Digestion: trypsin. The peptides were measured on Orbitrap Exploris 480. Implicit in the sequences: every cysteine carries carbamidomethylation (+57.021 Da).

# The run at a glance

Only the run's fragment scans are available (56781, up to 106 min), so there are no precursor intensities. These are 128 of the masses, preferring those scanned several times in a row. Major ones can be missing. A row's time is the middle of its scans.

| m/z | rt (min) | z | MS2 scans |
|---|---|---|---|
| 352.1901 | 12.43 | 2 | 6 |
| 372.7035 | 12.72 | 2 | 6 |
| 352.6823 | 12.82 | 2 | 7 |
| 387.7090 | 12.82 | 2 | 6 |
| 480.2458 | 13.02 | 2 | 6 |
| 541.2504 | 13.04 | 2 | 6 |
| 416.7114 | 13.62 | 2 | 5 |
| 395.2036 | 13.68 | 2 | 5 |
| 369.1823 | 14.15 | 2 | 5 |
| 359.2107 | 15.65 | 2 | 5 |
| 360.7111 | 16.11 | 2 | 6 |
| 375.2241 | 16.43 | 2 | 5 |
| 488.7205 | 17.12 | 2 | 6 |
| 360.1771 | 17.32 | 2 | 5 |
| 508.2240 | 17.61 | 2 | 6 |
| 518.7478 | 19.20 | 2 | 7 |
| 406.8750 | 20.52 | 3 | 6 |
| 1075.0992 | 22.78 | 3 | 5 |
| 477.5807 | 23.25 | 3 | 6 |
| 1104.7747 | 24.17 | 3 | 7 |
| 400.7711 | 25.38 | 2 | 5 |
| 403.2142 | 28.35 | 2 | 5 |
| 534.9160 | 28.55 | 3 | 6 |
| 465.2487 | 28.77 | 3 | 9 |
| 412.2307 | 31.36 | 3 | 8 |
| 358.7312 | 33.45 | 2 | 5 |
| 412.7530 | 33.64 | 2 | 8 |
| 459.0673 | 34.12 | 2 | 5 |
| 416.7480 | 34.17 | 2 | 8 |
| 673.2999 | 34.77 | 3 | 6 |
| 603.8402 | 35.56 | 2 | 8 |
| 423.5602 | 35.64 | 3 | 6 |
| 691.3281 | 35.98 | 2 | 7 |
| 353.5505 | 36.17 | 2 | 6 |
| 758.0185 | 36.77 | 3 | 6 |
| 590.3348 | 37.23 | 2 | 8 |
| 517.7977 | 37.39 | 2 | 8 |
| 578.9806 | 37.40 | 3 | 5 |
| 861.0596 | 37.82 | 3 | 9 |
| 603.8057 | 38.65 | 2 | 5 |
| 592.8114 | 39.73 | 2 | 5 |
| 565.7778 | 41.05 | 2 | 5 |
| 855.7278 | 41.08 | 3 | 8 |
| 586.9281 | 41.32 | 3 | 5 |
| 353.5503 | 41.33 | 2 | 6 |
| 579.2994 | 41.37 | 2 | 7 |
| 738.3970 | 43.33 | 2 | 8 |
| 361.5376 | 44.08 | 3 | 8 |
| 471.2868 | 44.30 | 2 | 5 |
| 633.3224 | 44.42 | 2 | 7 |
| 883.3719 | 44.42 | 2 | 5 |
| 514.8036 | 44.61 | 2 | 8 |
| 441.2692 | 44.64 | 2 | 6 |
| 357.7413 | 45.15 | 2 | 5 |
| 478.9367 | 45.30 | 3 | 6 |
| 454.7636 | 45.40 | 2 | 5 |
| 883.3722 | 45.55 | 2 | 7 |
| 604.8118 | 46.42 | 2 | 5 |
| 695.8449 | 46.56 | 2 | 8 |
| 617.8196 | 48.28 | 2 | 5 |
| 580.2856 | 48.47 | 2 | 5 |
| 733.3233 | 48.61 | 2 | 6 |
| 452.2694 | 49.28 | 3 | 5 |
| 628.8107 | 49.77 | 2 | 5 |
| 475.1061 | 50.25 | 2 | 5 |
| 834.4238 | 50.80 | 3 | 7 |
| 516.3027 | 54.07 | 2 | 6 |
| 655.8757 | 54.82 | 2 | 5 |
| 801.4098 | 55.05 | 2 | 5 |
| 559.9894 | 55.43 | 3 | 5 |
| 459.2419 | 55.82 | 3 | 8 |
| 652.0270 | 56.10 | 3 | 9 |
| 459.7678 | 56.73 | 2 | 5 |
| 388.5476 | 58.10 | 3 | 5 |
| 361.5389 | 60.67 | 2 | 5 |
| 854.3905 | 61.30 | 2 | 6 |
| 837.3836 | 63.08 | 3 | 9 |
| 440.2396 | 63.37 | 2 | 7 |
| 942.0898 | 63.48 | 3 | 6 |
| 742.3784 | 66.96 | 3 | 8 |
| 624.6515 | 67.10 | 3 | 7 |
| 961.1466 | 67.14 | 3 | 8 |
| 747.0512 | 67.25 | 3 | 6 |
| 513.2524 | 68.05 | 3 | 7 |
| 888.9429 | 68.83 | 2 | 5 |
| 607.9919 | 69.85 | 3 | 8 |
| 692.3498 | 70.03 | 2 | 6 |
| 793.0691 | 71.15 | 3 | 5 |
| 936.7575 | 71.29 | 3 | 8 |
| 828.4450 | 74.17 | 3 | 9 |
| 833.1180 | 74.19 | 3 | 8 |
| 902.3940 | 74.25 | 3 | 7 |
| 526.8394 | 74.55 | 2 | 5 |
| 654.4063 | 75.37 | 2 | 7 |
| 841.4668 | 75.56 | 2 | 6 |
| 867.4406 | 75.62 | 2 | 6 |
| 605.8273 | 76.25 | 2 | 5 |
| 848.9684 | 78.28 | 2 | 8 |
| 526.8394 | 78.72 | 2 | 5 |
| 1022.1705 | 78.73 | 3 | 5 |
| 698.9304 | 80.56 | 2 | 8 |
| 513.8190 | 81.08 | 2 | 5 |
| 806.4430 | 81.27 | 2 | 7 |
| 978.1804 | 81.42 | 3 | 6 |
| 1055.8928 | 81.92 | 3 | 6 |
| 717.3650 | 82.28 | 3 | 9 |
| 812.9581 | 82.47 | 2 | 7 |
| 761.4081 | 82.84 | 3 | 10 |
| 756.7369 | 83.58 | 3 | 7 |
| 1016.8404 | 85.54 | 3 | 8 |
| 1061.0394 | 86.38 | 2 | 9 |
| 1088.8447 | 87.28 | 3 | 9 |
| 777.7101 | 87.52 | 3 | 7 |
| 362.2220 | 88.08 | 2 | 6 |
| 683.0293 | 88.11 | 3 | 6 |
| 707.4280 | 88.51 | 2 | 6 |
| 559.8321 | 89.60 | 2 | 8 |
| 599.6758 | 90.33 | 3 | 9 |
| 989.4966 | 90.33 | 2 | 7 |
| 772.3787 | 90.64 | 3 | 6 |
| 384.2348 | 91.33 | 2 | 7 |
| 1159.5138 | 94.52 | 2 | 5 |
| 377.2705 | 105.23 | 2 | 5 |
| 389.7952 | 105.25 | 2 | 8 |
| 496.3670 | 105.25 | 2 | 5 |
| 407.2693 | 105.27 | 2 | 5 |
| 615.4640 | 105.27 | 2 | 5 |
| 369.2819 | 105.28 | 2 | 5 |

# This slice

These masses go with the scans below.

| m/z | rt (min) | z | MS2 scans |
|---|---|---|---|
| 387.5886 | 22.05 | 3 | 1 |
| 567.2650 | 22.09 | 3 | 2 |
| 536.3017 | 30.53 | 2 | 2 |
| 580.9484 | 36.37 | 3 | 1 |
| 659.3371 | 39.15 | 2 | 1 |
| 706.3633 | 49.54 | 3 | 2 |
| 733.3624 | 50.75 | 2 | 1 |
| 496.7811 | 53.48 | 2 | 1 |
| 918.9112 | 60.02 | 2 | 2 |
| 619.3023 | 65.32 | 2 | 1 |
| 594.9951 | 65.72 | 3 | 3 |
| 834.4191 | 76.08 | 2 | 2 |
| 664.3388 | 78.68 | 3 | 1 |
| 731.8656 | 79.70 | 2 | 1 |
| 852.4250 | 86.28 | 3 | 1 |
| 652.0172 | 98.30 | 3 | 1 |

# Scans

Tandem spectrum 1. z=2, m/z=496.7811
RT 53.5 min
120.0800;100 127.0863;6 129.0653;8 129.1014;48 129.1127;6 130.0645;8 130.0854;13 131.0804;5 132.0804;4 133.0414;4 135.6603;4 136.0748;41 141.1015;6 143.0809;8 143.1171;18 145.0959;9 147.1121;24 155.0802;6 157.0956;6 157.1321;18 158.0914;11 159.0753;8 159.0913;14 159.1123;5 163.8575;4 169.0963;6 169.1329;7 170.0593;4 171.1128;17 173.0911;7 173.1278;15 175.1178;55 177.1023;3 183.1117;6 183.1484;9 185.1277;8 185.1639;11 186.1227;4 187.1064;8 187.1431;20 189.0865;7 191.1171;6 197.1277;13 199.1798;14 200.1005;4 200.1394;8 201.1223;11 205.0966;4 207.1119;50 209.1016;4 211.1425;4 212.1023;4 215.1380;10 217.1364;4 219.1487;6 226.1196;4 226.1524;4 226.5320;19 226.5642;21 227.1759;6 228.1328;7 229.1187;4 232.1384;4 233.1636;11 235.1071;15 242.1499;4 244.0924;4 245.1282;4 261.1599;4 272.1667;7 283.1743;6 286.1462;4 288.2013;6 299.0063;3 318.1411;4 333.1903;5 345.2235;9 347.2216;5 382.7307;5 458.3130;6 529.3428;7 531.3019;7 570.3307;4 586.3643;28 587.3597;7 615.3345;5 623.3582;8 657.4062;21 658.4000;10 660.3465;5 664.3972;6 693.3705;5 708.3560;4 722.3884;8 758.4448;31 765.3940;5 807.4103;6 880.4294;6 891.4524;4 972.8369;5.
Explained peaks: y1 175.12, y2 232.14, y3 345.22, y4 458.31, y5 529.34, y6 586.36, y7 657.41, y8 758.44, b2 235.11, y1-NH3 158.09, b3-H2O 318.14, a2 207.11, AGA internal 200.10, GAL internal 242.15, imm(F) 120.08, imm(R) 129.11
Assignment: SFTAGALIGR
Match confidence: near certain, 99%
Runners-up: none in contention

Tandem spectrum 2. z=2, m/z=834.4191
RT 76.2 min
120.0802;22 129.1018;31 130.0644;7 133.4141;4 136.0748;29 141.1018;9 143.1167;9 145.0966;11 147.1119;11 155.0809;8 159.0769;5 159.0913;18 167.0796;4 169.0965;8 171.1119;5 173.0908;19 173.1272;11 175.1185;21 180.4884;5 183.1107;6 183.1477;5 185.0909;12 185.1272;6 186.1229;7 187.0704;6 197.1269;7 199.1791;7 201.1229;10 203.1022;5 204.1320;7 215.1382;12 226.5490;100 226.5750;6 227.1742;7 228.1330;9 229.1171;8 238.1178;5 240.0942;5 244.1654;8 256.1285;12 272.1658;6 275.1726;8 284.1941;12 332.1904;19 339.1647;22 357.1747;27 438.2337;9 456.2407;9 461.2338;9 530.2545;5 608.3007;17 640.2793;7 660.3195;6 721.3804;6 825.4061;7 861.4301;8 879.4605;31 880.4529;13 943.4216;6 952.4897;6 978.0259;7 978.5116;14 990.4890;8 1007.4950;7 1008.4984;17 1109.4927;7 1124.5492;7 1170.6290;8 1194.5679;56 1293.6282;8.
Explained peaks: y1 147.11, y2 204.13, y3 275.17, y4 332.19, y5 461.23, y6 608.30, y7 721.38, y9 879.46, y10 1008.50, y11 1194.57, y12 1293.63, b2 173.09, b6 660.32, y1-H2O 129.10, y2-H2O 186.12, y9-H2O 861.43, y10-H2O 990.49, b2-H2O 155.08, b3-H2O 256.13, b4-H2O 357.17, b5-H2O 456.24, a2 145.10, precursor-H2O^2 825.41, imm(F) 120.08, imm(W) 159.09
Assignment: TATTVWEGTLFEGAGK
Match confidence: near certain, 99%
Runners-up: none in contention

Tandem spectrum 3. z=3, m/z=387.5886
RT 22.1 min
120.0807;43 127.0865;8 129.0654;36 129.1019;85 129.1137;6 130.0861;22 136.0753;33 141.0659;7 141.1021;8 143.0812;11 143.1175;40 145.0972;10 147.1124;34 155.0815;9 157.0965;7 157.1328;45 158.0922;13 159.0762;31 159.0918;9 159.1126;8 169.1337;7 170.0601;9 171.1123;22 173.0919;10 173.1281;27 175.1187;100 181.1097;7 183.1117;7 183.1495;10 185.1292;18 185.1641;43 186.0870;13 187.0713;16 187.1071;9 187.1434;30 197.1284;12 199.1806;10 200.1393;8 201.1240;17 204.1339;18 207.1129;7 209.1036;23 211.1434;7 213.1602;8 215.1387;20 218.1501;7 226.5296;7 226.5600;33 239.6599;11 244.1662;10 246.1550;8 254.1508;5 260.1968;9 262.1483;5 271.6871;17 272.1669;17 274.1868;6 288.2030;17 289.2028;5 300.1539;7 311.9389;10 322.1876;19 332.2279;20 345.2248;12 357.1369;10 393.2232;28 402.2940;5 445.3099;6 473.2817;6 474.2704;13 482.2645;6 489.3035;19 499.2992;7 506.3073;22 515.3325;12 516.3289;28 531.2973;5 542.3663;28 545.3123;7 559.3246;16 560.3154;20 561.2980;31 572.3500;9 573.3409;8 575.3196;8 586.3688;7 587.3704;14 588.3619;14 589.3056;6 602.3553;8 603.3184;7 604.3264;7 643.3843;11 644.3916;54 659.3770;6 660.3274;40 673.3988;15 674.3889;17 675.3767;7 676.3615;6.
Explained peaks: y1 147.11, y2 204.13, y3 332.23, y4 445.31, y5 542.37, y5^2 271.69, b2 185.13, b3 322.19, b4 393.22, b5 506.31, y1-H2O 129.10, y1-NH3 130.09, y2-NH3 187.11, a2 157.13
Assignment: IAHALLPIKGK
Match confidence: toss-up, 50%
Runners-up: IAHAILPIKGK - toss-up, 50%

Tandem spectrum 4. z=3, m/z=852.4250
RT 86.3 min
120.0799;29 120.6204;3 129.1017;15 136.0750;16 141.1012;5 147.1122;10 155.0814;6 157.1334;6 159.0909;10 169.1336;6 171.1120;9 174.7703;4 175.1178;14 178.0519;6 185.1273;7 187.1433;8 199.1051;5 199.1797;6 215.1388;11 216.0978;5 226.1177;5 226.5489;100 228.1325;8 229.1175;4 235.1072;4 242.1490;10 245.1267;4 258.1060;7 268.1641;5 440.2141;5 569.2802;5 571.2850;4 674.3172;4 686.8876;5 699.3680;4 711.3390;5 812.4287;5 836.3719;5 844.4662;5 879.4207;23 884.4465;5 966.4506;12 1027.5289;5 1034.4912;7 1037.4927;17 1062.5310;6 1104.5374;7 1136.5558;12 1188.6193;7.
Explained peaks: y1 147.11, y7 711.34, y9 879.42, y9^2 440.21, y10 966.45, y11 1037.49, y12 1136.56, b3 242.15, b9 812.43, b11 1104.54, y1-H2O 129.10, SAG internal 216.10, EAG internal 258.11, imm(F) 120.08, imm(Y) 136.08
Assignment: GALEEAGALEYTTIVASPASDSAGFK
Match confidence: very likely, 90%
Runners-up: none in contention

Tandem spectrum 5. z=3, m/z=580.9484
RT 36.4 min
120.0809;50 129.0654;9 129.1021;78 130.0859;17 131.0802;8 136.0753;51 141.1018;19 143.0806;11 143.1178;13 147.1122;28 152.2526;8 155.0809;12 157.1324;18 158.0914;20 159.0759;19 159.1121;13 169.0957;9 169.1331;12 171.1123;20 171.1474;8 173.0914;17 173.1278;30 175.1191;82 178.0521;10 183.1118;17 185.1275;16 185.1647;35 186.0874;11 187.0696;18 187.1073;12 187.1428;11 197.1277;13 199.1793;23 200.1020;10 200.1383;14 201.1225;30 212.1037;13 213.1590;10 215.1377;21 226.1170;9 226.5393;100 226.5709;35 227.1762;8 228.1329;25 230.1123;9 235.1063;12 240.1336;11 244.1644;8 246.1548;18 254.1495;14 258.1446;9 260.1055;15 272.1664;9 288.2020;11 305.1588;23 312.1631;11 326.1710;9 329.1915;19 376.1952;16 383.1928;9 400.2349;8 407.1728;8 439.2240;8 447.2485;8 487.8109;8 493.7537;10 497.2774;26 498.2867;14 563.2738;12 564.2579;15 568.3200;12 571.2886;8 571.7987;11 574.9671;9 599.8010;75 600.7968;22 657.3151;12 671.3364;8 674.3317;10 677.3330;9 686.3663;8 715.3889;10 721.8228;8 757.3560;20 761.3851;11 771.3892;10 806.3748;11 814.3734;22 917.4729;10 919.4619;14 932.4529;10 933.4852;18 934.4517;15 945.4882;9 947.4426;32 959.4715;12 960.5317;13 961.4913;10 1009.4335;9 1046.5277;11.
Explained peaks: y1 175.12, y3 329.19, y4 400.23, y5 497.28, y6 568.32, y7 715.39, y9^2 493.75, y11^2 599.80, y12^2 657.32, y14^2 757.36, y15^2 814.37, b2 228.13, y1-NH3 158.09, y3-NH3 312.16, b9-NH3 1009.43, a2 200.14, APG internal 226.12, APA internal 240.13, imm(F) 120.08
Assignment: LNAEDPDRDFAPAPGR
Match confidence: near certain, 99%
Runners-up: none in contention

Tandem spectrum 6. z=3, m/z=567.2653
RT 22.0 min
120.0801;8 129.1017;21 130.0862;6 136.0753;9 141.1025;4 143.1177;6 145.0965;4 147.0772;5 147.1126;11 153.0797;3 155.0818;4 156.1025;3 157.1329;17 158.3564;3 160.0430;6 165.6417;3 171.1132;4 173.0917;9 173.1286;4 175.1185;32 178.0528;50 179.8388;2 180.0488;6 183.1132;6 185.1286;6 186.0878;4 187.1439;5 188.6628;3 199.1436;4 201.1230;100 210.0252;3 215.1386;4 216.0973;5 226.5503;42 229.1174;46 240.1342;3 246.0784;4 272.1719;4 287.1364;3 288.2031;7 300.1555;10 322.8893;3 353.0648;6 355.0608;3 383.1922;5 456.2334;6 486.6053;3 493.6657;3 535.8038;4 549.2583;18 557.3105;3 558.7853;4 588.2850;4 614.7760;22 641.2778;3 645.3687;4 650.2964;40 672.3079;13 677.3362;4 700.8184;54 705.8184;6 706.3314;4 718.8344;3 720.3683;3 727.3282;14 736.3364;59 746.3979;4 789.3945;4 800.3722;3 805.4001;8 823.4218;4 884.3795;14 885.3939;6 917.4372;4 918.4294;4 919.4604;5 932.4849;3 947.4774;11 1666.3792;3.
Explained peaks: no ion series assigned
Assignment: unidentified

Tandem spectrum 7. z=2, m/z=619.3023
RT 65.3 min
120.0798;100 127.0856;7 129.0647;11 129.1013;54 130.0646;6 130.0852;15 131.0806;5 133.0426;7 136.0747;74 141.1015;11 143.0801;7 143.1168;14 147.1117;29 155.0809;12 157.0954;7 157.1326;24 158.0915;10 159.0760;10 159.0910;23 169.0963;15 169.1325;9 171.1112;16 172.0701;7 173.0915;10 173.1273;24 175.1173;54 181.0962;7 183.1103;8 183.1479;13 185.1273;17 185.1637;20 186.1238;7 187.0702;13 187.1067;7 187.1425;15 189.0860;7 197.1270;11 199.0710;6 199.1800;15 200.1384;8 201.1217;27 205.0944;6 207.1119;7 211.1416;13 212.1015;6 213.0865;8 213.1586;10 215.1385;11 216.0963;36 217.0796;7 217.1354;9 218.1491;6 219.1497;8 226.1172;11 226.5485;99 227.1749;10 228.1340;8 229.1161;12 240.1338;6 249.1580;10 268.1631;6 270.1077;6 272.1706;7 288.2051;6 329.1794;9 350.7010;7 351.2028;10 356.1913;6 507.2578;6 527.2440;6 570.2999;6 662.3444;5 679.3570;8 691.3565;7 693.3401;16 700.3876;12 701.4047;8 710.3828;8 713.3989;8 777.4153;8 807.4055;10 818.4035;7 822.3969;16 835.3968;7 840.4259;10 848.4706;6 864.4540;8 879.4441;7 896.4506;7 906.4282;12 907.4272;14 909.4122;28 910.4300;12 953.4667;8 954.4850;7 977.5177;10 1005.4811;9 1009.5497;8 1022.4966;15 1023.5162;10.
Explained peaks: y1 175.12, y4 507.26, y5 693.34, y7 909.41, y8 1022.50, b2 216.10, b3 329.18, y1-NH3 158.09, b2-NH3 199.07, b5-H2O 527.24, imm(F) 120.08, imm(W) 159.09
Assignment: TNLSEWANFR
Match confidence: likely, 80%
Runners-up: anything else - long shot, 20%

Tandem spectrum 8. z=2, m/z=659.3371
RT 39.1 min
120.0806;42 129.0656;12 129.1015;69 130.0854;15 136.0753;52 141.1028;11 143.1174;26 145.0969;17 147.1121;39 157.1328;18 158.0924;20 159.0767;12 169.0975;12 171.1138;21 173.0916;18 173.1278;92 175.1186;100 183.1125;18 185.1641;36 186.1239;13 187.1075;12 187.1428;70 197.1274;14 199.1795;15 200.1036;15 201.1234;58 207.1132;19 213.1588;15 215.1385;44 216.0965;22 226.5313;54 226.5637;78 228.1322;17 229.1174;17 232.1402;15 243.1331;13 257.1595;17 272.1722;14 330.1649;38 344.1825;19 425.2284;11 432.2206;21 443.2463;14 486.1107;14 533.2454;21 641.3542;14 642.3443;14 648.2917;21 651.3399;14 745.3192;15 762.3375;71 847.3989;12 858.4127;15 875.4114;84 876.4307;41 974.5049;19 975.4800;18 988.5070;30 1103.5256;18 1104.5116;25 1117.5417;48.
Explained peaks: y1 175.12, y2 232.14, y4 432.22, y6 648.29, y7 762.34, y8 875.41, y9 988.51, y10 1117.54, b2 201.12, b3 330.16, b4 443.25, y1-NH3 158.09, y7-NH3 745.32, b2-H2O 183.11, a2 173.13
Assignment: TVEIINTDAEGR
Match confidence: toss-up, 50%
Runners-up: TVEILNTDAEGR - toss-up, 50%

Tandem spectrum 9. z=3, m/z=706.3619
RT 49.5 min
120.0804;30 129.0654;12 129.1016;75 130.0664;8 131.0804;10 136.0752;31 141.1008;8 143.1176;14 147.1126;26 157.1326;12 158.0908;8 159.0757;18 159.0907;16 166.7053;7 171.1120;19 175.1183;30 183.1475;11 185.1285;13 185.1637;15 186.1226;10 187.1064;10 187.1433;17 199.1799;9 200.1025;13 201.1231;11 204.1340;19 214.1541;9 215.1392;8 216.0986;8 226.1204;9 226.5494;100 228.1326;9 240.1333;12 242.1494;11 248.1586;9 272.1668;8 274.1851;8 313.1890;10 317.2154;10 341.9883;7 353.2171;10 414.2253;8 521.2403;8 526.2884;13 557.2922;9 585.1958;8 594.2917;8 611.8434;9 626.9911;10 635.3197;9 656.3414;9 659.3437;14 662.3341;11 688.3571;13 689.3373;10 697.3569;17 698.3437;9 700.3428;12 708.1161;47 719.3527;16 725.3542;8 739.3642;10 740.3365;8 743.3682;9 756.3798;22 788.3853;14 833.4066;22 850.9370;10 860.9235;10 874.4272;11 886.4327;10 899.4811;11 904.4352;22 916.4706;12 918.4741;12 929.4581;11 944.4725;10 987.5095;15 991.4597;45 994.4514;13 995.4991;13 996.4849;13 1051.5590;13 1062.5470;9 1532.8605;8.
Explained peaks: y1 147.11, y2 204.13, y3 317.22, y6 662.33, y7 719.35, y8 833.41, y9 904.44, y10 991.46, b5 557.29, b7 756.38, y1-H2O 129.10, y2-H2O 186.12, y2-NH3 187.11, y4-NH3^2 201.12, y9-H2O 886.43, y12-H2O^2 594.29, b7-NH3 739.36, b10-H2O 995.50, b10-NH3 996.48, a2 159.08, IAQ internal 313.19
Assignment: DAKEIAQVGTISANGDETIGK
Match confidence: near certain, 99%
Runners-up: none in contention

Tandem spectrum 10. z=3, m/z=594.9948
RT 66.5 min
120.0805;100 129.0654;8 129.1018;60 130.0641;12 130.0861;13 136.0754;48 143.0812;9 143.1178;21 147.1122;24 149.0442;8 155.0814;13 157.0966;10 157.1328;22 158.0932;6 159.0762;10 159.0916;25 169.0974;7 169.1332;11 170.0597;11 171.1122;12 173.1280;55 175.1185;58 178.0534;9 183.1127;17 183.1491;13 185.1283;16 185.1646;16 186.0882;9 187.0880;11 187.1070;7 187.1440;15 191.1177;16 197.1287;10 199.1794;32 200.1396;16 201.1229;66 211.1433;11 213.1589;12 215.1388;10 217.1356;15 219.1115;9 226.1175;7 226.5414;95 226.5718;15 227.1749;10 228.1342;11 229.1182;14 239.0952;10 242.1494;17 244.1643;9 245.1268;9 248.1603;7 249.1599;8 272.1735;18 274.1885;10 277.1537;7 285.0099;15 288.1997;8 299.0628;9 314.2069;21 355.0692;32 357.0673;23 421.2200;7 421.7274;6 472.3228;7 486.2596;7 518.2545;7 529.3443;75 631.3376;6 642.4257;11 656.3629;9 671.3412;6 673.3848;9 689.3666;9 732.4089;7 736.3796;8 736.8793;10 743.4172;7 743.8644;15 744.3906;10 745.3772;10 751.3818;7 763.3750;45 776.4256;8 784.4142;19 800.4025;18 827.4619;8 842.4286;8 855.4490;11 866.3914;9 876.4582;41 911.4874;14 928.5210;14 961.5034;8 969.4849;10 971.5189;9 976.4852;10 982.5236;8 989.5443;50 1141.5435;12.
Explained peaks: y1 175.12, y2 288.20, y4 472.32, y5 529.34, y6 642.43, y9 928.52, b6 656.36, b7 784.41, b8 855.45, b11 1141.54, y1-NH3 158.09, y9-NH3 911.49, y10-NH3 982.52, b3-H2O^2 169.13, a8 827.46
Assignment: KLLDQ[Deamidated]GQAGDNIGALIR
Match confidence: very likely, 85%
Runners-up: KLLDQGQ[Deamidated]AGDNIGALIR - long shot, 10%

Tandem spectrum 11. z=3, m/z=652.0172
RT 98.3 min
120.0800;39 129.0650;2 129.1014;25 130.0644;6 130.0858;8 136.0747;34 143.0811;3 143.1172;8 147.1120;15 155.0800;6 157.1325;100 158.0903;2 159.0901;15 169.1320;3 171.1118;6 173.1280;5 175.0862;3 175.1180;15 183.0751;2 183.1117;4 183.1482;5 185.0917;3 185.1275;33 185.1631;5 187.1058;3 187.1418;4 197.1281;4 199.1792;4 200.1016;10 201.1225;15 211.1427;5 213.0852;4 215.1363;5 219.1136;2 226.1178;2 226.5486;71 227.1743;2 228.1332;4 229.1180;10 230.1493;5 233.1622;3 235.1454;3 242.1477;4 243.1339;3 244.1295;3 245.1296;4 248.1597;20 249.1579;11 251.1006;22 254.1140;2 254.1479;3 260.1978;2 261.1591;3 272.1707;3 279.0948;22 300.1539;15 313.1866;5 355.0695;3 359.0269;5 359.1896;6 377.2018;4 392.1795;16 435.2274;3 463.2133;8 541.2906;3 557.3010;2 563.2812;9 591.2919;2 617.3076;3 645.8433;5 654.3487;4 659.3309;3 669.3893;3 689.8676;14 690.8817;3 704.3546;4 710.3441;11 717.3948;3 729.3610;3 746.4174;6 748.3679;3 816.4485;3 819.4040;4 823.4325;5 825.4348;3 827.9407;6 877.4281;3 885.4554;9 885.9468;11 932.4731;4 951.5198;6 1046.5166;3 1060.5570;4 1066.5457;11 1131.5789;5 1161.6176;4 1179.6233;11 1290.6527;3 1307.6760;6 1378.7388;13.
Explained peaks: y1 147.11, y2 248.16, y3 377.20, y4 563.28, y5 710.34, y6 823.43, y7 951.52, y8 1066.55, y9 1179.62, y10 1307.68, y10^2 654.35, y11 1378.74, y11^2 689.87, y12^2 746.42, y13^2 827.94, y14^2 885.46, b2 185.13, b3 300.15, b4 463.21, y1-H2O 129.10, y1-NH3 130.09, y2-H2O 230.15, y3-H2O 359.19, y9-H2O 1161.62, y10-NH3 1290.65, y10-NH3^2 645.84, b10-H2O^2 557.30, a2 157.13, AQ internal 200.10, LD-CO internal 201.12, LD internal 229.12, IF-CO internal 233.16, QI internal 242.15, DK internal 244.13, DY-CO internal 251.10, IF internal 261.16, DY internal 279.09, IAQ internal 313.19, LDY internal 392.18, imm(F) 120.08, imm(Y) 136.07, imm(W) 159.09
Assignment: ALDYIAQIDKIFWETK
Match confidence: near certain, 99%
Runners-up: none in contention

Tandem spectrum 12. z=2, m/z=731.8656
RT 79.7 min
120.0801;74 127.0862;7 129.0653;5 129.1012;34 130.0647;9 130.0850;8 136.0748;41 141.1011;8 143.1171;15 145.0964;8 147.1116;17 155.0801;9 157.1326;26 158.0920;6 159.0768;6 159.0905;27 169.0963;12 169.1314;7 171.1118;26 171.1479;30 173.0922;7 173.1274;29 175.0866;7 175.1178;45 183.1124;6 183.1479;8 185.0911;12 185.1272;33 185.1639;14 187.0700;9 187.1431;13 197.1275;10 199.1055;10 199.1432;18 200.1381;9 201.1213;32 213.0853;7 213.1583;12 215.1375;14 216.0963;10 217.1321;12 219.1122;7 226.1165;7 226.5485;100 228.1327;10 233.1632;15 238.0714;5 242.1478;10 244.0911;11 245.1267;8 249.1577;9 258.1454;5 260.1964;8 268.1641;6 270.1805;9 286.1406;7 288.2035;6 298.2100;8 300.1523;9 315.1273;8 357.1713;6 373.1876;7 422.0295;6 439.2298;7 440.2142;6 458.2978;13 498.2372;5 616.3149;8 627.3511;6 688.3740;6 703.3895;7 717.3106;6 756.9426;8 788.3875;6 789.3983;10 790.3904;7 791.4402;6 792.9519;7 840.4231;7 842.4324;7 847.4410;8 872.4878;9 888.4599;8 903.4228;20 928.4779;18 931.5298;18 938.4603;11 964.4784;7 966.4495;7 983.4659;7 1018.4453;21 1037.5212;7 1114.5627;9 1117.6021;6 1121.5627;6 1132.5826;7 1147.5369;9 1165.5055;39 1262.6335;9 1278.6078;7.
Explained peaks: y1 175.12, y3 439.23, y5 717.31, y7 903.42, y8 1018.45, y9 1165.51, y10 1278.61, b2 185.13, b3 298.21, y1-NH3 158.09, a2 157.13, imm(F) 120.08, imm(Y) 136.07
Assignment: ALIFDSVYDTYR
Match confidence: near certain, 99%
Runners-up: none in contention

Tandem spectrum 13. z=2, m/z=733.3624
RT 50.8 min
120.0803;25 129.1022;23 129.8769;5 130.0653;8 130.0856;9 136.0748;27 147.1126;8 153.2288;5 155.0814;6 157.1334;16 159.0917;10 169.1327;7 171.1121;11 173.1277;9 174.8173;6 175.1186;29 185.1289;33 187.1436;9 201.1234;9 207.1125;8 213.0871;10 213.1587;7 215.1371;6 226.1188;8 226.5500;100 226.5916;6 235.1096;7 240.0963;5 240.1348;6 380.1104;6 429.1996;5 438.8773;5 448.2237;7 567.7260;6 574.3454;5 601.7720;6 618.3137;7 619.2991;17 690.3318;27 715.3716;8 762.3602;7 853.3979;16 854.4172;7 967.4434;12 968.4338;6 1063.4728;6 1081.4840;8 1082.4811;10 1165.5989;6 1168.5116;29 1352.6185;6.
Explained peaks: y1 175.12, y3 448.22, y5 619.30, y6 690.33, y7 853.40, y8 967.44, y9 1081.48, y10 1168.51, y12 1352.62, b2 185.13, y9-H2O 1063.47, a2 157.13, imm(Y) 136.07, imm(W) 159.09, y9+i 1082.48
Assignment: IALSNNYAGNSWR
Match confidence: near certain, 99%
Runners-up: none in contention

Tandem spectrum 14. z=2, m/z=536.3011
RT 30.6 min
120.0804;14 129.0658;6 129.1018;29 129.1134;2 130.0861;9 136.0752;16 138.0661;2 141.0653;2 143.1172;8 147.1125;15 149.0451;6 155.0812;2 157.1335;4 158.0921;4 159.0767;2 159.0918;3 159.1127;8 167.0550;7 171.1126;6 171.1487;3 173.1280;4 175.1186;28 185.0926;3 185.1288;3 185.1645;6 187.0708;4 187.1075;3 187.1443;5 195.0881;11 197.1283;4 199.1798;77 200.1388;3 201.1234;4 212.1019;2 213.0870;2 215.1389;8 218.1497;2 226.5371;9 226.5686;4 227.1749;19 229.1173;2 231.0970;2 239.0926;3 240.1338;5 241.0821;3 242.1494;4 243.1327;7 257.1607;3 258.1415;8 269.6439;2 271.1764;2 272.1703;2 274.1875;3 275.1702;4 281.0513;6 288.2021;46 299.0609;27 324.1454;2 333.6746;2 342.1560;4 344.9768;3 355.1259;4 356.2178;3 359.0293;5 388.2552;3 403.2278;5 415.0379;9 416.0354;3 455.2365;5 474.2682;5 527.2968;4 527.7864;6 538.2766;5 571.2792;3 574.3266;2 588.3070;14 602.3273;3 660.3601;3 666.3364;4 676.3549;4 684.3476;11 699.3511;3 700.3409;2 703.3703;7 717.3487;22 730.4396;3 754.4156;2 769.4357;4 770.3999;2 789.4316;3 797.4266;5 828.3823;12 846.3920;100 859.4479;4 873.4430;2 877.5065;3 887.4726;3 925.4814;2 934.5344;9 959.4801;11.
Explained peaks: y1 147.11, y2 275.17, y3 388.26, y6 730.44, y7 877.51, y8 934.53, b2 195.09, b3 342.16, b4 455.24, b6 684.35, b7 797.43, b8 925.48, y1-H2O 129.10, y1-NH3 130.09, y2-H2O 257.16, y2-NH3 258.14, b3-H2O 324.15, b5-H2O 538.28, b5-H2O^2 269.64, b6-H2O 666.34, b6-H2O^2 333.67, a7 769.44, precursor-H2O^2 527.30, precursor-NH3^2 527.79, imm(F) 120.08
Assignment: HGFLTQLQK
Match confidence: near certain, 99%
Runners-up: none in contention

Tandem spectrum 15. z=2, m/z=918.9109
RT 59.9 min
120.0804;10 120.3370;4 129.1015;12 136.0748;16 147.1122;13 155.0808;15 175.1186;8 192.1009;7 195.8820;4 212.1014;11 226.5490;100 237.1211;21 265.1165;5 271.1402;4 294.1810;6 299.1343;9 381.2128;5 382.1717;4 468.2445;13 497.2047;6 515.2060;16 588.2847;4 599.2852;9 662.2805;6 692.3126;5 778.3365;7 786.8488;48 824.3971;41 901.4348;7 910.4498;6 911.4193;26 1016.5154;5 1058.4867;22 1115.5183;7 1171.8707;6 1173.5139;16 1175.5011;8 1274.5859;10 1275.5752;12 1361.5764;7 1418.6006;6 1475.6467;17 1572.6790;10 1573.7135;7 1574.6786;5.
Explained peaks: y1 147.11, y2 294.18, y3 381.21, y4 468.24, y5 599.29, y7 824.40, y8 911.42, y9 1058.49, y10 1173.51, y11 1274.59, y13 1418.60, y14 1475.65, y15 1572.68, y15^2 786.85, b2 265.12, y1-H2O 129.10, y15-NH3^2 778.34, a2 237.12, PG internal 155.08, PGG internal 212.10, PGGS internal 299.13, PGGSTD internal 515.21, imm(F) 120.08, imm(Y) 136.07
Assignment: YTPGGSTDFSPQMSSFK
Match confidence: near certain, 99%
Runners-up: none in contention

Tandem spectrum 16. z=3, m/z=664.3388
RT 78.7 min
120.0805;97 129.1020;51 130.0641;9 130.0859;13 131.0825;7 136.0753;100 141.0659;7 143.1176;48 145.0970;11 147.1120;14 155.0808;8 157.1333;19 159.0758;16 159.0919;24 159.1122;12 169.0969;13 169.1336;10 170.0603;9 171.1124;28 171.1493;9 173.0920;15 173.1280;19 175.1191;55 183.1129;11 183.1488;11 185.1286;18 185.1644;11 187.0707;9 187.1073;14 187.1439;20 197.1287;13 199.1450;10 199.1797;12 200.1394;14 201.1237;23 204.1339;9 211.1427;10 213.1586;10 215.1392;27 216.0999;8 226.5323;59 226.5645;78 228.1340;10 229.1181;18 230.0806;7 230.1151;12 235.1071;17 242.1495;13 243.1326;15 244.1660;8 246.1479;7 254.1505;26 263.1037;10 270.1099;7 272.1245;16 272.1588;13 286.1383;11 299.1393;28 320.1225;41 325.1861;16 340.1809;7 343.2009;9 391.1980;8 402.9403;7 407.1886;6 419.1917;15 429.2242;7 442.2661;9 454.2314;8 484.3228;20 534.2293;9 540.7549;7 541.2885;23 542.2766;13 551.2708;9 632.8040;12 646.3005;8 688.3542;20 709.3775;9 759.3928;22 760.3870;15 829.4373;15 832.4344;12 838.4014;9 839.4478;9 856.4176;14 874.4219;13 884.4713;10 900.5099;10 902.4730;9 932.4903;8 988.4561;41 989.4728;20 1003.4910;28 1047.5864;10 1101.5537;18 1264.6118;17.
Explained peaks: y1 175.12, y5 541.29, y6 688.35, y7 759.39, y8 874.42, y9 988.46, y10 1101.55, y10^2 551.27, y11 1264.61, y11^2 632.80, b2 171.11, b3 272.16, b4 343.20, y8-H2O 856.42, y10-H2O^2 542.28, b3-H2O 254.15, b4-H2O 325.19, b8-H2O 709.38, a2 143.12, a3 244.17, GTA internal 230.12, ALG internal 242.15, GDV internal 272.12, LGD internal 286.14, YIN internal 391.20, imm(F) 120.08, imm(Y) 136.08
Assignment: GLTALGDVYINDAFGTAHR
Match confidence: near certain, 99%
Runners-up: none in contention

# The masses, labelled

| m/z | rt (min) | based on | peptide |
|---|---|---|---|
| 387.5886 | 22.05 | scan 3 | IAHALLPIKGK (I or L uncertain) |
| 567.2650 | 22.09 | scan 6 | not assigned |
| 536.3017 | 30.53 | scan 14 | HGFLTQLQK |
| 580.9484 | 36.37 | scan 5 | LNAEDPDRDFAPAPGR |
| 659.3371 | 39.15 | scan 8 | TVEIINTDAEGR (I or L uncertain) |
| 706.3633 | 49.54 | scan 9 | DAKEIAQVGTISANGDETIGK |
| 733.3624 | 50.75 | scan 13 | IALSNNYAGNSWR |
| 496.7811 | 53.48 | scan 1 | SFTAGALIGR |
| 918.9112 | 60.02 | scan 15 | YTPGGSTDFSPQMSSFK |
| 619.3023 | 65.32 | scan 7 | TNLSEWANFR (uncertain) |
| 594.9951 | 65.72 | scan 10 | KLLDQ[Deamidated]GQAGDNIGALIR (site uncertain) |
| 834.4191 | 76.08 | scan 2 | TATTVWEGTLFEGAGK |
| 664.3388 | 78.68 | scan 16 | GLTALGDVYINDAFGTAHR |
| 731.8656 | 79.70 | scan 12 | ALIFDSVYDTYR |
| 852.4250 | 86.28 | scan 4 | GALEEAGALEYTTIVASPASDSAGFK |
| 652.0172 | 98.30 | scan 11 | ALDYIAQIDKIFWETK |